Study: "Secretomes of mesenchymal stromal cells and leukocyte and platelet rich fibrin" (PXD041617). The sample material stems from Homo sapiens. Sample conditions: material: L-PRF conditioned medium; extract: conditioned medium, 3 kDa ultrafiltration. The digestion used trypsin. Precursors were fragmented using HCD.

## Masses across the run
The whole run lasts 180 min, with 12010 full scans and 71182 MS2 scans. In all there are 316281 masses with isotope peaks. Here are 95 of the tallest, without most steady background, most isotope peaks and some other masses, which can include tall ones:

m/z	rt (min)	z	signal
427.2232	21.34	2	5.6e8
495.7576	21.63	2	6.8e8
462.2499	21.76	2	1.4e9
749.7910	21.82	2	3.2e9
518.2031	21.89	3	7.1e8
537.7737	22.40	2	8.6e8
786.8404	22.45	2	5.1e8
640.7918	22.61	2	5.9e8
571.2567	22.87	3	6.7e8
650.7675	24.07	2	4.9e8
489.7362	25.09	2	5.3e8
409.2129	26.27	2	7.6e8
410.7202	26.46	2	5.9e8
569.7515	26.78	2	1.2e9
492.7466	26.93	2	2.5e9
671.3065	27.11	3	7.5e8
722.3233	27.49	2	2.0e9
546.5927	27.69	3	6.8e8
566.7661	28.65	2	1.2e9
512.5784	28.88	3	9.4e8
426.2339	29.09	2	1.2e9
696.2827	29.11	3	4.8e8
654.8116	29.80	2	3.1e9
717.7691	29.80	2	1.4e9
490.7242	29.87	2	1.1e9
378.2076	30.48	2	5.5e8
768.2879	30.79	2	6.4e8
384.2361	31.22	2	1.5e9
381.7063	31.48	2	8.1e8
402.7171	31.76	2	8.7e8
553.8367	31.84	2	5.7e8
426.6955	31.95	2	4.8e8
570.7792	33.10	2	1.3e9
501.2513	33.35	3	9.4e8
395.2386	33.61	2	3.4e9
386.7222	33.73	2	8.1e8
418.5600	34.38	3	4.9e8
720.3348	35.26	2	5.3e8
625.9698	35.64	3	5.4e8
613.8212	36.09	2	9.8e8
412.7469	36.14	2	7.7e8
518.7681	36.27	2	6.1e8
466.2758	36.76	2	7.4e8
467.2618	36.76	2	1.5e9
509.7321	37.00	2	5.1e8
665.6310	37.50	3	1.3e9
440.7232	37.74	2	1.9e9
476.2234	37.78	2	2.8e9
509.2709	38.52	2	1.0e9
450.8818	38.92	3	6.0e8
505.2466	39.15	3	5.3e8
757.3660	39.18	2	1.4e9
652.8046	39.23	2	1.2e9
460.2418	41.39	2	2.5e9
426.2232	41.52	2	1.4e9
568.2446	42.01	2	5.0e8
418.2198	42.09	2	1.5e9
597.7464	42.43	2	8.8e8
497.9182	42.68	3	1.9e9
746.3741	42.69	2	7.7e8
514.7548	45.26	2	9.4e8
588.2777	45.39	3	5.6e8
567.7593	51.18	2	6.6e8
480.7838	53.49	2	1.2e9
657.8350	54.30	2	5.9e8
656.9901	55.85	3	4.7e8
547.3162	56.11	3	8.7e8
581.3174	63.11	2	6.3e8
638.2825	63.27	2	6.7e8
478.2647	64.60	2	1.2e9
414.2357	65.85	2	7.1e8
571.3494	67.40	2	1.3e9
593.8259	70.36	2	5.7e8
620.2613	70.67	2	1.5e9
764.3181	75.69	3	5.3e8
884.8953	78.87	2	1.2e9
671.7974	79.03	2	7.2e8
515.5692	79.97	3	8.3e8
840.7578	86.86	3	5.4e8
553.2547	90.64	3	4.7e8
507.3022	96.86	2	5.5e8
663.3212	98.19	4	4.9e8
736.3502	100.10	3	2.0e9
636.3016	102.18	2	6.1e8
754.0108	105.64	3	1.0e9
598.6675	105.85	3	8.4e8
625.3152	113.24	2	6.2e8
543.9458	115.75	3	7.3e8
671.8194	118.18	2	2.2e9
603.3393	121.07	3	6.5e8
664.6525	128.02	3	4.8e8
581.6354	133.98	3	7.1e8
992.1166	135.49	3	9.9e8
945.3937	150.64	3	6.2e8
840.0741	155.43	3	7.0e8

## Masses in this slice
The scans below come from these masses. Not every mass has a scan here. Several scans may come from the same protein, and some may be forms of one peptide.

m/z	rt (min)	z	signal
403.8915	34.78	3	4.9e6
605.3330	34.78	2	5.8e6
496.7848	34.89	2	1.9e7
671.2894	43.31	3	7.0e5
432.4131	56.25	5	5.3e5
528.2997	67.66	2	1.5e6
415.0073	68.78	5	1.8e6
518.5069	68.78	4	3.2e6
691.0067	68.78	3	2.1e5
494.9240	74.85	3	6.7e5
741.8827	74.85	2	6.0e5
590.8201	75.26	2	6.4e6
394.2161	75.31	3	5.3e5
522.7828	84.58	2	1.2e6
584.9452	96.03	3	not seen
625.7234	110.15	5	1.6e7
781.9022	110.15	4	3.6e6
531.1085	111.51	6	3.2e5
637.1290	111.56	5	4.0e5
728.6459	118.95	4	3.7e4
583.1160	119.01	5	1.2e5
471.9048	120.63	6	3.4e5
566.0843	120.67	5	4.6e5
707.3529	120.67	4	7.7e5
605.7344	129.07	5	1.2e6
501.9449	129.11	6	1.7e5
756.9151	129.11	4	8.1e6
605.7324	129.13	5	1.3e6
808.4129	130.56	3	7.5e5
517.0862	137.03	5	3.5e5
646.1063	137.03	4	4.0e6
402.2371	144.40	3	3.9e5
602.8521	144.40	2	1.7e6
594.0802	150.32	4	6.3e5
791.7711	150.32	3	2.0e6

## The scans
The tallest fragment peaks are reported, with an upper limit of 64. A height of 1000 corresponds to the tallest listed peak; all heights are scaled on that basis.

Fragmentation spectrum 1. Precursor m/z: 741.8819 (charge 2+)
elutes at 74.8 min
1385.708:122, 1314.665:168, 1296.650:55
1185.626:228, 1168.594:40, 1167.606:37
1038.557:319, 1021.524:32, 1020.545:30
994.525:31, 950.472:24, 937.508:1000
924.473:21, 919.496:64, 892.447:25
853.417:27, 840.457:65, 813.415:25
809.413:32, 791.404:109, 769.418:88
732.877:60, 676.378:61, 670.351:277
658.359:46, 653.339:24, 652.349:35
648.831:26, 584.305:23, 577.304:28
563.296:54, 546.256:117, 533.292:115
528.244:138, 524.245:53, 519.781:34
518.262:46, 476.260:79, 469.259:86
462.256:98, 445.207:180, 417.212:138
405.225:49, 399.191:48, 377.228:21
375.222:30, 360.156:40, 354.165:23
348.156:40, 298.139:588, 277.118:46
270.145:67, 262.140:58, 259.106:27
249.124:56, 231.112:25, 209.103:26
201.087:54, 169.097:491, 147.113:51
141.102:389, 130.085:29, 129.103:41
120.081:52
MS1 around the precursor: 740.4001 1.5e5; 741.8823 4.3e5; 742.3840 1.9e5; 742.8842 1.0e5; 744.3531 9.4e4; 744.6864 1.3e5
First choice: PAEFTPAVHASLDK (99%)
Source protein: Hemoglobin subunit alpha (HBA1, P69905) (or a close relative)
Marked peaks:
immonium F	120.08
y1-H2O+	129.10
y1-NH3+	130.09
a2+	141.10
y1+	147.11
b2+	169.10
internal AE	201.09
internal HA	209.10
internal FT-H2O	231.11
internal FT	249.12
internal EF-H2O	259.11
y2+	262.14
a3+	270.15
internal EF	277.12
b3+	298.14
internal AEF	348.16
y3+	375.22
internal PAVH	405.23
a4+	417.21
b4+	445.21
y4+	462.26
y9++	469.26
internal PAVHA	476.26
a5+	518.26
y10++	519.78
b5-H2O+	528.24
y5+	533.29
b5+	546.26
internal PAVHAS	563.30
y12-H2O++	648.83
y6+	670.35
precursor-H2O++	732.88
y7+	769.42
b8+	813.42
y8+	840.46
y9-H2O+	919.50
y9+	937.51
b9+	950.47
y10-H2O+	1020.55
y10+	1038.56
y11-H2O+	1167.61
y11-NH3+	1168.59
y11+	1185.63
y12-H2O+	1296.65
y12+	1314.67
y13+	1385.71

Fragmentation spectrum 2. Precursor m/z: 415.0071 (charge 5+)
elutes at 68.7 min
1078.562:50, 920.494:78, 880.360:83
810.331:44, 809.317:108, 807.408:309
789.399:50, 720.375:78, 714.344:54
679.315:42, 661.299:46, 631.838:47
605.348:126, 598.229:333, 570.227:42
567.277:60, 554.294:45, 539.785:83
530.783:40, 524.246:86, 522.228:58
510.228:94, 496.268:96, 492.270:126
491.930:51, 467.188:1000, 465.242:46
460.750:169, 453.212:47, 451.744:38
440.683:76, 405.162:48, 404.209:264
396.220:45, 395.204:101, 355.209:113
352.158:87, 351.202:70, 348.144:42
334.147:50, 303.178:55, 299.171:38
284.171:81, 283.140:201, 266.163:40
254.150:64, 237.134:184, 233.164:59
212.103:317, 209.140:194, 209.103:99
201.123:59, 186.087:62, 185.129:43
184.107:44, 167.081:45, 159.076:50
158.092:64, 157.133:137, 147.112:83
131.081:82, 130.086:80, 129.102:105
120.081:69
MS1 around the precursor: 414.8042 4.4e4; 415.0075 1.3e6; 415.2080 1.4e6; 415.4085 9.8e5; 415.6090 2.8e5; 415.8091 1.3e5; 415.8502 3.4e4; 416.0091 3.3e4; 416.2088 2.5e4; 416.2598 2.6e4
First choice: HVDDMPNALSALSDLHAHK (99%)
Source protein: Hemoglobin subunit alpha (HBA1, P69905) (or a close relative)
Marked peaks:
y1-H2O+	129.10
y1-NH3+	130.09
internal SA-CO	131.08
y1+	147.11
internal AL-CO	157.13
internal NA-CO	158.09
internal SA	159.08
internal PN-CO	184.11
internal AL	185.13
internal NA	186.09
internal LS	201.12
internal HA	209.10
a2+	209.14
internal PN	212.10
b2+	237.13
y2-H2O+	266.16
internal PNA	283.14
y2+	284.17
internal NAL	299.17
y5++	303.18
b3-H2O+	334.15
b6++	348.14
b3+	352.16
y3+	355.21
y7-H2O++	395.20
internal PNAL	396.22
y7++	404.21
b7++	405.16
b8++	440.68
y8-H2O++	451.74
y8++	460.75
b4+	467.19
y14+++	491.93
y4+	492.27
y9++	496.27
y10-H2O++	530.78
y10++	539.79
internal PNALSA	554.29
b5+	598.23
y5+	605.35
y12++	631.84
y6+	720.38
y7-H2O+	789.40
y7+	807.41
b7+	809.32
b8+	880.36
y8+	920.49
y10+	1078.56

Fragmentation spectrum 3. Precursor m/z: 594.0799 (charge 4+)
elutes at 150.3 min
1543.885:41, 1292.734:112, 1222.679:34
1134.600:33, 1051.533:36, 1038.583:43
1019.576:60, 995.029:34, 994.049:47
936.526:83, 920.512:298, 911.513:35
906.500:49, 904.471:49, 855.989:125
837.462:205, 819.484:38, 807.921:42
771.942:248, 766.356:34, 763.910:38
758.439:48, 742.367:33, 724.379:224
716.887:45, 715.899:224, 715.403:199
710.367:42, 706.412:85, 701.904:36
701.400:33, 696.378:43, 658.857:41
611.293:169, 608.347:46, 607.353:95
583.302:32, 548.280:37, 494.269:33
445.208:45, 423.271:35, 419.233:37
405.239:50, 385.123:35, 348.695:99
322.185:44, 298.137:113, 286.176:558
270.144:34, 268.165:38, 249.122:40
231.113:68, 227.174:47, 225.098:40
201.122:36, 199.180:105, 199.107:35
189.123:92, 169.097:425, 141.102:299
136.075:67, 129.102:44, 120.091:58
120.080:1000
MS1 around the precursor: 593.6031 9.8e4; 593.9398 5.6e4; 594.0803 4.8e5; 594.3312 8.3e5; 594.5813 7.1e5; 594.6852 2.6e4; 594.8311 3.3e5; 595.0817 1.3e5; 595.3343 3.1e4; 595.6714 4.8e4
First choice: LLSHC[Carbamidomethyl]LLVTLAAHLPAEFTPAV (99%)
Source protein: Hemoglobin subunit alpha (HBA1, P69905) (or a close relative)
Marked peaks:
immonium F	120.08
internal PA-CO	141.10
internal PA	169.10
y2+	189.12
internal TP	199.11
a2+	199.18
internal LS	201.12
internal SH	225.10
b2+	227.17
internal FT-H2O	231.11
internal FT	249.12
y3-H2O+	268.17
internal TPA	270.14
y3+	286.18
internal PAE	298.14
internal AHL	322.19
b7++	419.23
internal PAEF	445.21
a5+	583.30
b5+	611.29
b13++	715.40
b13++ iso1	715.90
b6+	724.38
b14++	771.94
b7+	837.46
b16++	855.99
b17-H2O++	911.51
b17++	920.51
b8+	936.53
b18++	994.05
b9-H2O+	1019.58
y11-H2O+	1134.60
b12+	1292.73

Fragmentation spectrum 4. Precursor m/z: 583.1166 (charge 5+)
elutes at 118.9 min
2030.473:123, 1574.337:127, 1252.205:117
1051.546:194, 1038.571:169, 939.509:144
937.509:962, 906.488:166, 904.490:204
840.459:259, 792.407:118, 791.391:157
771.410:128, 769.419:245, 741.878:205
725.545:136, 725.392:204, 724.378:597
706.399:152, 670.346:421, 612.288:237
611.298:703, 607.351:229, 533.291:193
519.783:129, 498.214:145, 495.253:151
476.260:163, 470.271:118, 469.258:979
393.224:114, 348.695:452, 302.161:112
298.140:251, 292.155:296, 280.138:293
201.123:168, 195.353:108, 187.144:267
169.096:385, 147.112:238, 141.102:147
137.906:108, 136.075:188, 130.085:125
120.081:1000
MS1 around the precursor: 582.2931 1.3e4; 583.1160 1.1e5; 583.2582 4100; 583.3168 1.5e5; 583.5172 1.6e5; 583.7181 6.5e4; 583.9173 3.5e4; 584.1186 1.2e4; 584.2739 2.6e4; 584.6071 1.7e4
Against scan 1, this peptide measures about 1428.80 Da heavier. Shared peaks include scan 1's y5+, y6+, y7+, y8+, y9+, y9++, y10+ and y10++.
First choice: LSHC[Carbamidomethyl]LLVTLAAHLPAEFTPAVHASLDK (90%)
Source protein: Hemoglobin subunit alpha (HBA1, P69905) (or a close relative)
Marked peaks:
immonium F	120.08
y1-NH3+	130.09
internal PA-CO	141.10
y1+	147.11
internal PA	169.10
b2+	201.12
internal AAH	280.14
internal PAE	298.14
internal LAAH	393.22
y9++	469.26
internal PAVHA	476.26
b4+	498.21
y10++	519.78
y5+	533.29
b5+	611.30
y6+	670.35
b13-H2O++	706.40
b6+	724.38
y14++	741.88
y7+	769.42
y8+	840.46
y25+++	904.49
b8-H2O+	906.49
y9+	937.51
y10+	1038.57

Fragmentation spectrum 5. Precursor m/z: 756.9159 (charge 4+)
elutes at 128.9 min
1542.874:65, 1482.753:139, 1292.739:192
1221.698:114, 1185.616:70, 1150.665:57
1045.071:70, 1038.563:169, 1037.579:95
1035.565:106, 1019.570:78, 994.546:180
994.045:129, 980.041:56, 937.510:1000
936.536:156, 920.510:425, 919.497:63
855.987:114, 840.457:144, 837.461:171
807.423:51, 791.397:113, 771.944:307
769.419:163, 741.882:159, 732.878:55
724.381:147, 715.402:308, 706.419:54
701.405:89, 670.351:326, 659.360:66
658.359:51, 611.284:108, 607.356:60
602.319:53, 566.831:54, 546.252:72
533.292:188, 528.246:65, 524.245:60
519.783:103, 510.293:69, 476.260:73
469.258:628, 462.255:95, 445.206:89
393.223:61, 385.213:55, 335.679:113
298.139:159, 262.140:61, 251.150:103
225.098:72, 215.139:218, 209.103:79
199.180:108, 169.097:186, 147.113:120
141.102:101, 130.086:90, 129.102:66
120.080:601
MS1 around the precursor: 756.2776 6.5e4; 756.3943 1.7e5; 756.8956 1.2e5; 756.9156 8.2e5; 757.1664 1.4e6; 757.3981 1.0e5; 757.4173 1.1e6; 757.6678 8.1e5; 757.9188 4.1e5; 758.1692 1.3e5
Compared with scan 4, the neutral mass is about 113.09 Da heavier. Recurring here: that scan's y6+, y7+, y8+, y9+, y9++, y10+, y10++ and y14++. Shifted by that mass: scan 4's b5+ to 724.38 (b6+ here), b6+ to 837.46 (b7+ here).
First choice: LLSHC[Carbamidomethyl]LLVTLAAHLPAEFTPAVHASLDK (99%)
Source protein: Hemoglobin subunit alpha (HBA1, P69905) (or a close relative)
Marked peaks:
immonium F	120.08
y1-H2O+	129.10
y1-NH3+	130.09
internal PA-CO	141.10
y1+	147.11
internal PA	169.10
a2+	199.18
internal AH	209.10
internal TL	215.14
internal SH	225.10
internal HL	251.15
y2+	262.14
internal PAE	298.14
y6++	335.68
y7++	385.21
internal LAAH	393.22
internal PAEF	445.21
y4+	462.26
y9++	469.26
internal PAVHA	476.26
b9-H2O++	510.29
y10++	519.78
y5+	533.29
internal PAEFT	546.25
b10-H2O++	566.83
y6+	670.35
b13++	715.40
b6+	724.38
y14-H2O++	732.88
y14++	741.88
y7+	769.42
b14++	771.94
b7+	837.46
y8+	840.46
b16++	855.99
y9-H2O+	919.50
b17++	920.51
b8+	936.54
y9+	937.51
b18++	994.05
b18++ iso1	994.55
b9-H2O+	1019.57
b19-H2O++	1035.57
b9+	1037.58
y10+	1038.56
b10+	1150.67
y11+	1185.62
b11+	1221.70
b12+	1292.74
y14+	1482.75
b14+	1542.87

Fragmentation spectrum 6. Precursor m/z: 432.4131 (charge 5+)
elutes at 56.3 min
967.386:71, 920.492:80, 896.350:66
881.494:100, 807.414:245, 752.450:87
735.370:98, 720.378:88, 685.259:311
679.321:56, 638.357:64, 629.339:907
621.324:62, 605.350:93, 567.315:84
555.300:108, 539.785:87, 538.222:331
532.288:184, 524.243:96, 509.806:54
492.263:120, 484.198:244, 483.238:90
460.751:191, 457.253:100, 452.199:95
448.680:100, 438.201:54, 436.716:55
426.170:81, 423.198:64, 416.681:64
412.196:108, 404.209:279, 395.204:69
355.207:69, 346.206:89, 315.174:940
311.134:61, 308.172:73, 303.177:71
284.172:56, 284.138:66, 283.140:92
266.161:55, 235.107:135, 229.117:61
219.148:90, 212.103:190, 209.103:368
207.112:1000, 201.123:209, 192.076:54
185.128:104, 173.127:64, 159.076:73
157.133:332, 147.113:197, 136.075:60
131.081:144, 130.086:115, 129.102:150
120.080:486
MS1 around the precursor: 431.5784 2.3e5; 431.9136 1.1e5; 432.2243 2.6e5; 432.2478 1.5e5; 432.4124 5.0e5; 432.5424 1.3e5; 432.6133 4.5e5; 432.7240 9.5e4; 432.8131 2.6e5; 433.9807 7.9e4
Relative to scan 2, this peptide measures about 87.03 Da heavier. Recurring here: that scan's y5+, y5++, y6+, y7+, y7++, y8+, y8++ and y10++. Shifted by that mass, divided by the ion's charge: that scan's b5+ to 685.26 (b6+ here), b7+ to 896.35 (b8+ here), b7++ to 448.68 (b8++ here), b8+ to 967.39 (b9+ here), b8++ to 484.20 (b9++ here).
First choice: AHVDDM[Oxidation]PNALSALSDLHAHK (99%)
Source protein: Hemoglobin subunit alpha (HBA1, P69905) (or a close relative)
Marked peaks:
y1-H2O+	129.10
y1-NH3+	130.09
y1+	147.11
b2+	209.10
b4++	212.10
y2-H2O+	266.16
internal PNA	283.14
y2+	284.17
y5++	303.18
b3+	308.17
y3+	355.21
y7-H2O++	395.20
y7++	404.21
b4+	423.20
b8++	448.68
y8++	460.75
b9++	484.20
y4+	492.26
b5+	538.22
y10++	539.79
y5+	605.35
b6+	685.26
y6+	720.38
y7+	807.41
b8+	896.35
y8+	920.49
b9+	967.39

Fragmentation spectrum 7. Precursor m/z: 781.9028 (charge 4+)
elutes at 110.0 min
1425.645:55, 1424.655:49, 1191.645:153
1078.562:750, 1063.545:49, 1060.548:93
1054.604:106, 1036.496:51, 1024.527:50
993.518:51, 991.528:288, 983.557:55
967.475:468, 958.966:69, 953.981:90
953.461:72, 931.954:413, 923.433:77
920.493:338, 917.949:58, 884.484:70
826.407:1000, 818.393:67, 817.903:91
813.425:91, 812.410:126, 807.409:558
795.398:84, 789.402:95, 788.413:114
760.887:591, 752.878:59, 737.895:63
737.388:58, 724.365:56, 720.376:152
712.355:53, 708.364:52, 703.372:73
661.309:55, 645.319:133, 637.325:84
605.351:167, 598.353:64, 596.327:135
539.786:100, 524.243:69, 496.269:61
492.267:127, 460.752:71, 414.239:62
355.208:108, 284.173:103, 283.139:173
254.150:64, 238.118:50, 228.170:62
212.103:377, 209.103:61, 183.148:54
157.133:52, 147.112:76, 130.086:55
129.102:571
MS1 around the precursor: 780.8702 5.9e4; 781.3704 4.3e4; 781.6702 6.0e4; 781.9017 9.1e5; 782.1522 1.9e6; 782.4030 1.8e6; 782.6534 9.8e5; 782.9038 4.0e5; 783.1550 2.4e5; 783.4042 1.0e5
Relative to scan 2, this peptide measures about 1053.58 Da heavier. The peaks in common include that scan's y5+, y6+, y7+, y8+, y8++, y9++, y10+ and y10++. Moved by the same mass, divided by the ion's charge: that scan's b7++ to 931.95 (b18++ here), b8++ to 967.48 (b19++ here).
First choice: KVADALTNAVAHVDDMPNALSALSDLHAHK (99%)
Source protein: Hemoglobin subunit alpha (HBA1, P69905) (or a close relative)
Marked peaks:
y1-H2O+	129.10
y1-NH3+	130.09
y1+	147.11
internal AH	209.10
internal PN	212.10
b2+	228.17
internal PNA	283.14
y2+	284.17
y3+	355.21
b4+	414.24
y8++	460.75
y4+	492.27
y9++	496.27
y10++	539.79
b12++	596.33
b6+	598.35
y5+	605.35
b19+++	645.32
b14++	703.37
y6+	720.38
y14++	737.39
y14++ iso1	737.90
b15++	760.89
y7-H2O+	789.40
y7+	807.41
b16++	826.41
b9+	884.48
y8+	920.49
b18++	931.95
b19-NH3++	958.97
b19++	967.48
b10+	983.56
y9+	991.53
y10-H2O+	1060.55
y10+	1078.56
b12+	1191.65

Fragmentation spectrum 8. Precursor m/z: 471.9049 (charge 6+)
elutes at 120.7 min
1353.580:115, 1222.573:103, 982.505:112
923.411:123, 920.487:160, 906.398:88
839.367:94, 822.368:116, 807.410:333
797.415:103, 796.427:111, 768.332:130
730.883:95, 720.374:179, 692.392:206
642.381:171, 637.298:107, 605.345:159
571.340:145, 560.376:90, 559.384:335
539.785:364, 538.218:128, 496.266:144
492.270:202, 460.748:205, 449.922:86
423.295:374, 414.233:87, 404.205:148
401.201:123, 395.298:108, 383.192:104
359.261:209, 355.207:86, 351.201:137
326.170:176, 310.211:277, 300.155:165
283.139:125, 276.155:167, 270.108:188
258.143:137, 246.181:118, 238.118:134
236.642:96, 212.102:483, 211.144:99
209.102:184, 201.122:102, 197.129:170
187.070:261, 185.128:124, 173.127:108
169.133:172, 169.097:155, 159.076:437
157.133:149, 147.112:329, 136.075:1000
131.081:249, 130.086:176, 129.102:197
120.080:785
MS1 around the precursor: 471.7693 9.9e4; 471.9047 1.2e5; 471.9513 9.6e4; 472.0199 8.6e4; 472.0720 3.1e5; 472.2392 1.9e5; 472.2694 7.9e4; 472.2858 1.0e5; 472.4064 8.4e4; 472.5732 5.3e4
Compared with scan 7, this peptide measures about 298.20 Da lighter. The peaks in common include that scan's y4+, y5+, y6+, y7+, y8+, y8++, y9++ and y10++. Moved by the same mass: that scan's b6+ to 300.16 (b3+ here).
First choice: DALTNAVAHVDDMPNALSALSDLHAHK (99%)
Source protein: Hemoglobin subunit alpha (HBA1, P69905) (or a close relative)
Marked peaks:
y1-H2O+	129.10
y1-NH3+	130.09
y1+	147.11
a2+	159.08
b2+	187.07
y4-NH3++	238.12
internal PNA	283.14
b3+	300.16
y3+	355.21
b4-H2O+	383.19
b4+	401.20
y7++	404.21
y8++	460.75
y4+	492.27
y9++	496.27
y10++	539.79
y5+	605.35
y6+	720.37
y7+	807.41
y8+	920.49
b12+	1222.57
b13+	1353.58

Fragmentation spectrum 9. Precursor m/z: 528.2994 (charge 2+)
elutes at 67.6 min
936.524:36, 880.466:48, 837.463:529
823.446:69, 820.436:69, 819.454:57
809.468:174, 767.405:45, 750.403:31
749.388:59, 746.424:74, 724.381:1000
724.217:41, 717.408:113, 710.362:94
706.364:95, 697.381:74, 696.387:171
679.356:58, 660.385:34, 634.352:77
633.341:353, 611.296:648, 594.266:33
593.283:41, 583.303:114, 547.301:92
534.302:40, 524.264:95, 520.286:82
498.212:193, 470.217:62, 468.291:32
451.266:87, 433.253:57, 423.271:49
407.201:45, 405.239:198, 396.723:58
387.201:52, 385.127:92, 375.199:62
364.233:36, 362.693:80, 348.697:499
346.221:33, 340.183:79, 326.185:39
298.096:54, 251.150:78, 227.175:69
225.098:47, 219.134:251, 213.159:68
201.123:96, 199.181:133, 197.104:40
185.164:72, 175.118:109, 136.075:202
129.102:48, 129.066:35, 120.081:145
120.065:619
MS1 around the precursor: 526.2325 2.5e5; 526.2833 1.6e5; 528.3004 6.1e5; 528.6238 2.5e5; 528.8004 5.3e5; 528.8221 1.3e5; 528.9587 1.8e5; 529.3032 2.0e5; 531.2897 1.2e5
Compared with scan 3, the neutral mass is about 1317.71 Da lighter. The peaks in common include scan 3's b2+, b5+, b6+, b7+ and b8+.
First choice: LLSHC[Carbamidomethyl]LLVT (95%)
Source protein: Hemoglobin subunit alpha (HBA1, P69905) (or a close relative)
Marked peaks:
y1+	120.07
internal LV-CO	185.16
internal SH-CO	197.10
a2+	199.18
y2-H2O+	201.12
internal LV	213.16
y2+	219.13
internal SH	225.10
b2+	227.18
internal HC[Carbamidomethyl]	298.10
b6++	362.69
internal SHC[Carbamidomethyl]	385.13
a4+	423.27
b4-H2O+	433.25
b4+	451.27
internal LSHC[Carbamidomethyl]	498.21
internal HC[Carbamidomethyl]LL	524.26
a5+	583.30
b5-H2O+	593.28
b5+	611.30
a6+	696.39
b6-H2O+	706.36
b6+	724.38
a7+	809.47
b7-H2O+	819.45
b7+	837.46
b8+	936.52

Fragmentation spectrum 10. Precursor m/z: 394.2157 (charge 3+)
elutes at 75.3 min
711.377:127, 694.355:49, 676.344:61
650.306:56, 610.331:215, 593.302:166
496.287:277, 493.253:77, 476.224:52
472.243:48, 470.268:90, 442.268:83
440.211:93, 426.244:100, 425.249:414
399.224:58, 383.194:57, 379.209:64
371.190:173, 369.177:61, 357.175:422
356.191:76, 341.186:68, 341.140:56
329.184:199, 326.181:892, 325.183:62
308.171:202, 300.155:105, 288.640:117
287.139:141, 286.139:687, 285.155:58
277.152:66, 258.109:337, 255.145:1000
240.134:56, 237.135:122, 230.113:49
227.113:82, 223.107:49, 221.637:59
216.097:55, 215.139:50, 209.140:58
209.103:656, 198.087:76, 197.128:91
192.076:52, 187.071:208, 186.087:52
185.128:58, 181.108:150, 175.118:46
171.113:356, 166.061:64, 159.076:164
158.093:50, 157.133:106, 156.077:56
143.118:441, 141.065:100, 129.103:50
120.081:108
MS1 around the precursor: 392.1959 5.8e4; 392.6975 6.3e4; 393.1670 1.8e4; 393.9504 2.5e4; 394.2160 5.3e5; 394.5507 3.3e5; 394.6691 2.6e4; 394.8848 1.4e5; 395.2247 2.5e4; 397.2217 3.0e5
First choice: VADALTNAVAHV (99%)
Source protein: Hemoglobin subunit alpha (HBA1, P69905) (or a close relative)
Marked peaks:
a2+	143.12
internal AL-CO	157.13
internal NA-CO	158.09
internal AD-CO	159.08
b2+	171.11
internal AH-CO	181.11
internal AL	185.13
internal NA	186.09
internal AD	187.07
internal LT-H2O	197.13
internal TN-H2O	198.09
internal AH	209.10
internal LT	215.14
internal TN	216.10
y2-H2O+	237.14
y2+	255.15
internal ADA	258.11
internal NAV	285.16
b3+	286.14
internal DAL	300.16
y3-H2O+	308.17
y3+	326.18
a4+	329.18
y7++	356.19
b4+	357.18
internal ADAL	371.19
internal AVAH	379.21
y4+	425.25
y5+	496.29
y6-NH3+	593.30
y6+	610.33
y7-NH3+	694.36
y7+	711.38

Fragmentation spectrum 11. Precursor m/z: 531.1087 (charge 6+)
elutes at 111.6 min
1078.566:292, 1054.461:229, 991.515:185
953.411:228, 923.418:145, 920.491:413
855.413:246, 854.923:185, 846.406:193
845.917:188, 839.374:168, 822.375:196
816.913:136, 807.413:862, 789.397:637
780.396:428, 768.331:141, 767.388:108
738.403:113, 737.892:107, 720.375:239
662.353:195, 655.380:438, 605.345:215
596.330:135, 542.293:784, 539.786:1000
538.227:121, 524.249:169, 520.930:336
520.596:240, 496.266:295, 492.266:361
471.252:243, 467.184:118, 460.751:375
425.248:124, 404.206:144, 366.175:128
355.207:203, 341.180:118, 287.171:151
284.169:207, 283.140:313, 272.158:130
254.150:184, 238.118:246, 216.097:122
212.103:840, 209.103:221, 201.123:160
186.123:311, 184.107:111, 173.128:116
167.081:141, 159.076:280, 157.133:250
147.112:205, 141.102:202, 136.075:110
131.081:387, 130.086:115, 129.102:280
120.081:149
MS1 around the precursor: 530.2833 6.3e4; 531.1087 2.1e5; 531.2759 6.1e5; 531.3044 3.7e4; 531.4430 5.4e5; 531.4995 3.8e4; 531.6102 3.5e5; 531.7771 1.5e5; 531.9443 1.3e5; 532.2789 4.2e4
Relative to scan 7, this peptide measures about 57.03 Da heavier. Shared peaks include scan 7's y6+, y7+, y8+, y8++, y9+, y9++, y10+ and y10++. Shifted by that mass, divided by the ion's charge: scan 7's b6+ to 655.38, b15++ to 789.40, b16++ to 854.92.
First choice: [Carbamidomethyl]-KVADALTNAVAHVDDMPNALSALSDLHAHK (85%) or anything else (15%)
Source protein: Hemoglobin subunit alpha (HBA1, P69905) (or a close relative)
Marked peaks:
y1-H2O+	129.10
y1-NH3+	130.09
internal SA-CO	131.08
y1+	147.11
internal SA	159.08
internal LS-CO	173.13
internal PN-CO	184.11
b1+	186.12
internal LS	201.12
internal AH	209.10
internal PN	212.10
internal TN	216.10
internal ALS-H2O	254.15
internal ALS	272.16
internal PNA	283.14
y2+	284.17
y3+	355.21
internal DLH	366.18
y7++	404.21
y8++	460.75
internal HVDD	467.18
b4+	471.25
y4+	492.27
y9++	496.27
y10++	539.79
b5+	542.29
y11++	596.33
y5+	605.35
b6+	655.38
y6+	720.38
b7-H2O+	738.40
b15-H2O++	780.40
b15++	789.40
y7+	807.41
b16-H2O++	845.92
b16-NH3++	846.41
b16++	854.92
y8+	920.49
y9+	991.52
y10+	1078.57

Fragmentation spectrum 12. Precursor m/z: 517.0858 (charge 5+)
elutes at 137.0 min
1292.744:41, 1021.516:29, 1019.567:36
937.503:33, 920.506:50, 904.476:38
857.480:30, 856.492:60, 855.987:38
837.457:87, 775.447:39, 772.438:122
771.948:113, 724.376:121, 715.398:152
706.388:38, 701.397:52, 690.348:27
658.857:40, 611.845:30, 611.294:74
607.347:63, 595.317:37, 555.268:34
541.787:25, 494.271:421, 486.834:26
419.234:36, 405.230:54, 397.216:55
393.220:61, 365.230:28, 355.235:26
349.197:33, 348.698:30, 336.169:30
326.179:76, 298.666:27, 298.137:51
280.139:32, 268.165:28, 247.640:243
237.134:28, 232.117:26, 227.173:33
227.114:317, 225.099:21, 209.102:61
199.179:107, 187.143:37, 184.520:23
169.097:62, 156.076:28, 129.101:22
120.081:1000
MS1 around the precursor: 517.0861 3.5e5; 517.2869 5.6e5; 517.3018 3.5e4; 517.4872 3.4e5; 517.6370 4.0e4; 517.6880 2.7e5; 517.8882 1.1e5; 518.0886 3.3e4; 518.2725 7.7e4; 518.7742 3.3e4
Against scan 3, this peptide measures about 208.10 Da heavier. Shared peaks include scan 3's b6+, b7+, b7++, b12+, b13++, b14++, b16++ and b17++. Moved by the same mass: scan 3's y2+ to 397.22 (y4+ here), y3+ to 494.27 (y5+ here).
First choice: LLSHC[Carbamidomethyl]LLVTLAAHLPAEFTPAVHA (99%)
Source protein: Hemoglobin subunit alpha (HBA1, P69905) (or a close relative)
Marked peaks:
immonium F	120.08
internal PA	169.10
a2+	199.18
y2-H2O+	209.10
internal SH	225.10
y2+	227.11
b2+	227.17
internal VH	237.13
y5++	247.64
internal PAV	268.17
internal AAH	280.14
internal PAE	298.14
y3+	326.18
internal LAAH	393.22
y4+	397.22
b7++	419.23
y5+	494.27
y6+	595.32
b5+	611.29
b13-H2O++	706.39
b13++	715.40
b6+	724.38
b14++	771.95
b7+	837.46
b16++	855.99
b16++ iso1	856.49
b17++	920.51
b9-H2O+	1019.57
y10-H2O+	1021.52
b12+	1292.74

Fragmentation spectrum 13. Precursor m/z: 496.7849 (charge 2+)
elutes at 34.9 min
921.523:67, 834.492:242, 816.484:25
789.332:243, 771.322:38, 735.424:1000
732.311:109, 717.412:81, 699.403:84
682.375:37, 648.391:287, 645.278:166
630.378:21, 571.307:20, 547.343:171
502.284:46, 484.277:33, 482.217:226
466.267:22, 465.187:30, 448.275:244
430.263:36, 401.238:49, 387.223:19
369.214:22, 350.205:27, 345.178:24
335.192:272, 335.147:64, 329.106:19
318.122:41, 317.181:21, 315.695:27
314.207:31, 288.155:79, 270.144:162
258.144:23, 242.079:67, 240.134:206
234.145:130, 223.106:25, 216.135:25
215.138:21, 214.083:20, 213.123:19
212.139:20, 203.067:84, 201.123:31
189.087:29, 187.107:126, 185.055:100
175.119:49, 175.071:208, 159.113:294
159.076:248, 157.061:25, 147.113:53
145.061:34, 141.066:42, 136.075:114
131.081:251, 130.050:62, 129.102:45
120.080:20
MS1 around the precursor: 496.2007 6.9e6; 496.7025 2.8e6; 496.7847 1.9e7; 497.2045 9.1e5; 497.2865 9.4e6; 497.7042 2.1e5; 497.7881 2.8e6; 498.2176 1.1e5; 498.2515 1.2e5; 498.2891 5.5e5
First choice: ASVSTVLTSK (99%)
Source protein: Hemoglobin subunit alpha (HBA1, P69905) (or a close relative)
Marked peaks:
y1-H2O+	129.10
a2+	131.08
b2-H2O+	141.07
y1+	147.11
b2+	159.08
internal SV-CO	159.11
internal SV	187.11
internal ST	189.09
internal TV	201.12
internal LT	215.14
y2-H2O+	216.14
y2+	234.15
b3-H2O+	240.13
b3+	258.14
internal VST-H2O	270.14
internal VST	288.16
internal TVL	314.21
y6-H2O++	315.70
y3-H2O+	317.18
y3+	335.19
b4+	345.18
internal VSTV	387.22
internal STVL	401.24
y4-H2O+	430.26
y4+	448.28
y5+	547.34
y6-H2O+	630.38
y6+	648.39
y7-H2O+	717.41
y7+	735.42
y8-H2O+	816.48
y8+	834.49
y9+	921.52

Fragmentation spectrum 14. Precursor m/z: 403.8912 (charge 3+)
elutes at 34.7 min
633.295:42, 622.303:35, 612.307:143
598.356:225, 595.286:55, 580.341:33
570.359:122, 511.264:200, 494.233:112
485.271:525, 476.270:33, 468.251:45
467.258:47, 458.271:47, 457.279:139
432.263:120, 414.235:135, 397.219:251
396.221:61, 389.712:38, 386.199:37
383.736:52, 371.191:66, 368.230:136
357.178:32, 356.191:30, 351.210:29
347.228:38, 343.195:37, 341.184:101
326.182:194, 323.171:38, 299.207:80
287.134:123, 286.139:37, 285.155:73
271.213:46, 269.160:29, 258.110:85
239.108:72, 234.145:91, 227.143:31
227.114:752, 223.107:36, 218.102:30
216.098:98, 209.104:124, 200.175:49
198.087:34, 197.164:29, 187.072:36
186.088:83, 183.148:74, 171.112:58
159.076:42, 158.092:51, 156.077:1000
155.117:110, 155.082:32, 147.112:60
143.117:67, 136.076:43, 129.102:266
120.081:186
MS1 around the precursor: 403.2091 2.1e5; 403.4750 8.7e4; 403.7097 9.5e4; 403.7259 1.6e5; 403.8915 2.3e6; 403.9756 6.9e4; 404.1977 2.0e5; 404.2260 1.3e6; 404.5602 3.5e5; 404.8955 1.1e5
First choice: KVADALTNAVAH (99%)
Source protein: Hemoglobin subunit alpha (HBA1, P69905) (or a close relative)
Marked peaks:
internal VA-CO	143.12
y1+	156.08
internal NA-CO	158.09
internal AD-CO	159.08
internal VA	171.11
internal NA	186.09
internal AD	187.07
internal TN-H2O	198.09
a2+	200.18
y2-H2O+	209.10
internal TN	216.10
y2+	227.11
internal ADA	258.11
a3+	271.21
internal NAV	285.16
internal VAD	286.14
internal TNA	287.13
b3+	299.21
y3+	326.18
internal NAVA	356.19
internal VADA	357.18
internal ADAL	371.19
y8-H2O++	389.71
b4-H2O+	396.22
y4+	397.22
b4+	414.24
a5+	457.28
b5-H2O+	467.26
b5+	485.27
y5-NH3+	494.23
y5+	511.26
a6+	570.36
b6-H2O+	580.34
y6-NH3+	595.29
b6+	598.36
y6+	612.31

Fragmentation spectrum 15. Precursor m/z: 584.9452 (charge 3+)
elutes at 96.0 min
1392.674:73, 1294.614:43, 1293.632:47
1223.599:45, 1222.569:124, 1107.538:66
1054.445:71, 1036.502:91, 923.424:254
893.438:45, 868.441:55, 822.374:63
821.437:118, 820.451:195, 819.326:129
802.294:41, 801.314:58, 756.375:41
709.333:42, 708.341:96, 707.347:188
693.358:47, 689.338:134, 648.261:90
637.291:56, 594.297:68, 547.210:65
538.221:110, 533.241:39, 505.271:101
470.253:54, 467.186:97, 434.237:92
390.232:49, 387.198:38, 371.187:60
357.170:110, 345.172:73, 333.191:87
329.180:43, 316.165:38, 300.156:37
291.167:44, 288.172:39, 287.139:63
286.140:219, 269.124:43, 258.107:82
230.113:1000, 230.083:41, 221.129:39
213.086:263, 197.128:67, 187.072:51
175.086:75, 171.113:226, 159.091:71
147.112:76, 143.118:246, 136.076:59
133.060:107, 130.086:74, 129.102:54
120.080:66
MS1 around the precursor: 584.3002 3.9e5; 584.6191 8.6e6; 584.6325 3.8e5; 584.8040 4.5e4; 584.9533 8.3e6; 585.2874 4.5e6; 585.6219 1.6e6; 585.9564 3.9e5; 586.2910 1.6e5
Against scan 10, the neutral mass is about 572.19 Da heavier. Shared peaks include that scan's b2+, b3+ and b4+.
First choice: VADALTNAVAHVDDMPN (99%)
Source protein: Hemoglobin subunit alpha (HBA1, P69905) (or a close relative)
Marked peaks:
y1+	133.06
a2+	143.12
b2+	171.11
y2-NH3+	213.09
y2+	230.11
internal ADA	258.11
b3+	286.14
internal DAL	300.16
a4+	329.18
b4+	357.17
internal HVDD	467.19
b5+	470.25
b8+	756.38
b14+	1392.67

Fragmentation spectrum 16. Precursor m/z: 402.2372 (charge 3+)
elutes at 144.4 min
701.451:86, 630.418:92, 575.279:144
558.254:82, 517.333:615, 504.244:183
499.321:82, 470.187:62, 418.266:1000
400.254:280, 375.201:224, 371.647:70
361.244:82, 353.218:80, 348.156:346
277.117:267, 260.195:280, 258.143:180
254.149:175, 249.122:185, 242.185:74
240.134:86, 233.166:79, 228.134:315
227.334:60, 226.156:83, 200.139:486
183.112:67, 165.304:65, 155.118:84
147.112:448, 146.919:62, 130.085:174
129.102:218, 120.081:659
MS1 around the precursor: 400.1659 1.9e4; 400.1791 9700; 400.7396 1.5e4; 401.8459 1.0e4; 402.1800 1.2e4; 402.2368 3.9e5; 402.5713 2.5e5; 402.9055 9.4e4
First choice: NLFEALVGTLK (99%)
Source protein: Costars family protein ABRACL (ABRACL, Q9P1F3)
Marked peaks:
immonium F	120.08
y1-H2O+	129.10
y1-NH3+	130.09
y1+	147.11
a2+	200.14
b2+	228.13
internal VGT-H2O	240.13
y2-H2O+	242.19
internal FE-CO	249.12
internal VGT	258.14
y2+	260.20
internal FE	277.12
internal FEA	348.16
y3+	361.24
b3+	375.20
y4-H2O+	400.25
y4+	418.27
y5-H2O+	499.32
b4+	504.24
y5+	517.33
b5-NH3+	558.25
b5+	575.28
y6+	630.42
y7+	701.45

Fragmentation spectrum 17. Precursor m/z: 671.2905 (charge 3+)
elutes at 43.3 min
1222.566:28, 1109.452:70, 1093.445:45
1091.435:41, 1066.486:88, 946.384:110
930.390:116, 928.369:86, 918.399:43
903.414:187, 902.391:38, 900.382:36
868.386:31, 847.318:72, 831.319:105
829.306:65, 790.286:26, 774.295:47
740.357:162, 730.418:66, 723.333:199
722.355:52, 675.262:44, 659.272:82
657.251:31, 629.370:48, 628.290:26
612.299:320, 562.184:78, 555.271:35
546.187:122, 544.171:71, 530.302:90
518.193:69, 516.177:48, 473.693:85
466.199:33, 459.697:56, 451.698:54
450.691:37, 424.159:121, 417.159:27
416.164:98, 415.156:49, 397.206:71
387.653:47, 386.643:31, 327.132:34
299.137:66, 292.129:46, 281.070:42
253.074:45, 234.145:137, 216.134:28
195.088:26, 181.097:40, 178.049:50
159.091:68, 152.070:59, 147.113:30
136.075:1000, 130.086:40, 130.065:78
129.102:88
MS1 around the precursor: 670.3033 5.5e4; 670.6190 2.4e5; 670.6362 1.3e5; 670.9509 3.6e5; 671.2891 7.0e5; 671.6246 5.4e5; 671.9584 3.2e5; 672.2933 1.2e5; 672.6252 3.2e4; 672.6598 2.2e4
First choice: unidentified

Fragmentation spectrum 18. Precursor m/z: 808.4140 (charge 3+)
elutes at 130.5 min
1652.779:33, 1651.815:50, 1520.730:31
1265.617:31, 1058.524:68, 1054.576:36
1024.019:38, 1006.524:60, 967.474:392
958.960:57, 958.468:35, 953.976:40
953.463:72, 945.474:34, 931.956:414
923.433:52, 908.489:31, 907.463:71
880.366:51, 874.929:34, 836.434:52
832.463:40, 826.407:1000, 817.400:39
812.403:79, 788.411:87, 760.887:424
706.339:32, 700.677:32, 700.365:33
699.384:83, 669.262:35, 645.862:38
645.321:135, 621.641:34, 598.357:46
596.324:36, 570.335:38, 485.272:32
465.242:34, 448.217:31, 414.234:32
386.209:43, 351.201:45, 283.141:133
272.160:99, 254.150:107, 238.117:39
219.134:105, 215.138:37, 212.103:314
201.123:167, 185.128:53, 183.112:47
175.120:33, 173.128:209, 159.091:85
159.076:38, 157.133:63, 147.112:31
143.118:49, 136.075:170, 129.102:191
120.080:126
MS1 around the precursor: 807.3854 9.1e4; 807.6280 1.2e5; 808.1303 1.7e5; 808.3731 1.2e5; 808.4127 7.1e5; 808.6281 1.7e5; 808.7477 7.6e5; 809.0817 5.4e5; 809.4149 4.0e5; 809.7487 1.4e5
Relative to scan 7, the neutral mass is about 701.36 Da lighter. Shared peaks include that scan's b4+, b6+, b12++, b15++, b16++, b18++ and b19++. Shifted by that mass: that scan's y8+ to 219.13 (y2+ here).
First choice: KVADALTNAVAHVDDMPNALSALS (99%)
Source protein: Hemoglobin subunit alpha (HBA1, P69905) (or a close relative)
Marked peaks:
internal AL-CO	157.13
internal SA	159.08
internal AL	185.13
y2-H2O+	201.12
internal PN	212.10
internal LT	215.14
y2+	219.13
y3-H2O+	272.16
internal PNA	283.14
b4+	414.23
b5+	485.27
b12++	596.32
b6+	598.36
b13++	645.86
b15++	760.89
b16-H2O++	817.40
b16++	826.41
b17++	874.93
b18-NH3++	923.43
b18++	931.96
b19-H2O++	958.47
b19-NH3++	958.96
b19++	967.47
b20++	1024.02
b11+	1054.58
b21-H2O++	1058.52
b16+	1651.82

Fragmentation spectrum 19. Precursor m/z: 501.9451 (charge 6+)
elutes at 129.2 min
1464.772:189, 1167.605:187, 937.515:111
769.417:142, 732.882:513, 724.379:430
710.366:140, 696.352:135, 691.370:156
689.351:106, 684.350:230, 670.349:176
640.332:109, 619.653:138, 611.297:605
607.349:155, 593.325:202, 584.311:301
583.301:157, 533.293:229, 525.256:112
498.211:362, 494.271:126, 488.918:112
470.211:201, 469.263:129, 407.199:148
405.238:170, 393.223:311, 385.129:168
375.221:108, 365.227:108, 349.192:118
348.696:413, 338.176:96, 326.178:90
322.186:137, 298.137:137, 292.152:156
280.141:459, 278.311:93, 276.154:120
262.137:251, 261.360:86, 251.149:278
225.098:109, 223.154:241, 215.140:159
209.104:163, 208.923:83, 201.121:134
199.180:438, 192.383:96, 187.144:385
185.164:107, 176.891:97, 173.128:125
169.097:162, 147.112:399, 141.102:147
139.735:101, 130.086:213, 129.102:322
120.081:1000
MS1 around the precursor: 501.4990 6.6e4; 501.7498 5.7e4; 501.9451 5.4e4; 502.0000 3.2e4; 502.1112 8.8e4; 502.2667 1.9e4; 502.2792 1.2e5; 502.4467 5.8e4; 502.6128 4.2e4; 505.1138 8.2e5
First choice: LLSHC[Carbamidomethyl]LLVTLAAHLPAEFT[Dehydrated]PAVHASLDK (40%) or anything else (60%)
Source protein: Hemoglobin subunit alpha (HBA1, P69905) (or a close relative), if the peptide is right
Marked peaks:
immonium F	120.08
y1-H2O+	129.10
y1-NH3+	130.09
internal PA-CO	141.10
y1+	147.11
internal PA	169.10
internal LS-CO	173.13
internal TL-CO	187.14
a2+	199.18
internal LS	201.12
internal AH	209.10
internal TL	215.14
internal HL-CO	223.15
internal SH	225.10
internal HL	251.15
y2+	262.14
internal AAH	280.14
internal PAE	298.14
internal AHL	322.19
y3+	375.22
internal SHC[Carbamidomethyl]	385.13
internal LAAH	393.22
y9++	469.26
y14+++	488.92
internal LSHC[Carbamidomethyl]	498.21
y5+	533.29
a5+	583.30
y11++	584.31
b5+	611.30
y18+++	619.65
y12-NH3++	640.33
y6+	670.35
y13++	684.35
b6+	724.38
y14++	732.88
y7+	769.42
y9+	937.52
y11+	1167.61
y14+	1464.77

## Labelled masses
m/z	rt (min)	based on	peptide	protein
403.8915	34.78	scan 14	KVADALTNAVAH	HBA1 (or a close relative)
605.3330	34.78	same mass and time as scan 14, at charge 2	KVADALTNAVAH	HBA1 (or a close relative)
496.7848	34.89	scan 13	ASVSTVLTSK	HBA1 (or a close relative)
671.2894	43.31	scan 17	unassigned	-
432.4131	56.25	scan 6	AHVDDM[Oxidation]PNALSALSDLHAHK	HBA1 (or a close relative)
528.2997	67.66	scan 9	LLSHC[Carbamidomethyl]LLVT	HBA1 (or a close relative)
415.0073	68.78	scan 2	HVDDMPNALSALSDLHAHK	HBA1 (or a close relative)
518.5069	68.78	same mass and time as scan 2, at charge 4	HVDDMPNALSALSDLHAHK	HBA1 (or a close relative)
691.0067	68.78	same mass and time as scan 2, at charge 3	HVDDMPNALSALSDLHAHK	HBA1 (or a close relative)
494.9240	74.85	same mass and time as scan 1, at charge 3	PAEFTPAVHASLDK	HBA1 (or a close relative)
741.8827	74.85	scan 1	PAEFTPAVHASLDK	HBA1 (or a close relative)
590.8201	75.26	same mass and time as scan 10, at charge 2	VADALTNAVAHV	HBA1 (or a close relative)
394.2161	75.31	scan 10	VADALTNAVAHV	HBA1 (or a close relative)
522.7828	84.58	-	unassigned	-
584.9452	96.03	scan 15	VADALTNAVAHVDDMPN	HBA1 (or a close relative)
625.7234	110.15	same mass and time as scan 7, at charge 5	KVADALTNAVAHVDDMPNALSALSDLHAHK	HBA1 (or a close relative)
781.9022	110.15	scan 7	KVADALTNAVAHVDDMPNALSALSDLHAHK	HBA1 (or a close relative)
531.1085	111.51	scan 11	[Carbamidomethyl]-KVADALTNAVAHVDDMPNALSALSDLHAHK	HBA1 (or a close relative)
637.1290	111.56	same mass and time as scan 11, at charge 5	[Carbamidomethyl]-KVADALTNAVAHVDDMPNALSALSDLHAHK	HBA1 (or a close relative)
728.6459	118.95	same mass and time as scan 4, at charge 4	LSHC[Carbamidomethyl]LLVTLAAHLPAEFTPAVHASLDK	HBA1 (or a close relative)
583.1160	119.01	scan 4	LSHC[Carbamidomethyl]LLVTLAAHLPAEFTPAVHASLDK	HBA1 (or a close relative)
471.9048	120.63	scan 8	DALTNAVAHVDDMPNALSALSDLHAHK	HBA1 (or a close relative)
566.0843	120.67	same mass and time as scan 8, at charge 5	DALTNAVAHVDDMPNALSALSDLHAHK	HBA1 (or a close relative)
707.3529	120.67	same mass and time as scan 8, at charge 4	DALTNAVAHVDDMPNALSALSDLHAHK	HBA1 (or a close relative)
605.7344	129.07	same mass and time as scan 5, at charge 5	LLSHC[Carbamidomethyl]LLVTLAAHLPAEFTPAVHASLDK	HBA1 (or a close relative)
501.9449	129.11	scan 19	LLSHC[Carbamidomethyl]LLVTLAAHLPAEFT[Dehydrated]PAVHASLDK (only a guess)	HBA1 (or a close relative), if the peptide is right
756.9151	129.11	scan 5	LLSHC[Carbamidomethyl]LLVTLAAHLPAEFTPAVHASLDK	HBA1 (or a close relative)
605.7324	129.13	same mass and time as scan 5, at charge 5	LLSHC[Carbamidomethyl]LLVTLAAHLPAEFTPAVHASLDK	HBA1 (or a close relative)
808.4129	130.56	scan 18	KVADALTNAVAHVDDMPNALSALS	HBA1 (or a close relative)
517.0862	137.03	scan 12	LLSHC[Carbamidomethyl]LLVTLAAHLPAEFTPAVHA	HBA1 (or a close relative)
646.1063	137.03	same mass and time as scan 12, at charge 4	LLSHC[Carbamidomethyl]LLVTLAAHLPAEFTPAVHA	HBA1 (or a close relative)
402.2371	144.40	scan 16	NLFEALVGTLK	ABRACL
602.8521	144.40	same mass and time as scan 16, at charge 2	NLFEALVGTLK	ABRACL
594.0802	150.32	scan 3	LLSHC[Carbamidomethyl]LLVTLAAHLPAEFTPAV	HBA1 (or a close relative)
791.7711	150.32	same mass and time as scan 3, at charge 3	LLSHC[Carbamidomethyl]LLVTLAAHLPAEFTPAV	HBA1 (or a close relative)

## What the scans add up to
- Scans 1, 2, 3, 4, 5, 6, 7, 8, 9, 10, 11, 12, 13, 14, 15 and 18: 15 peptides of Hemoglobin subunit alpha (HBA1, P69905). These scans cover residues 62-91, 101-128 and 131-140 of its 142 residues. 1 of the peptides could also come from a close relative. Scan 19 may belong here too.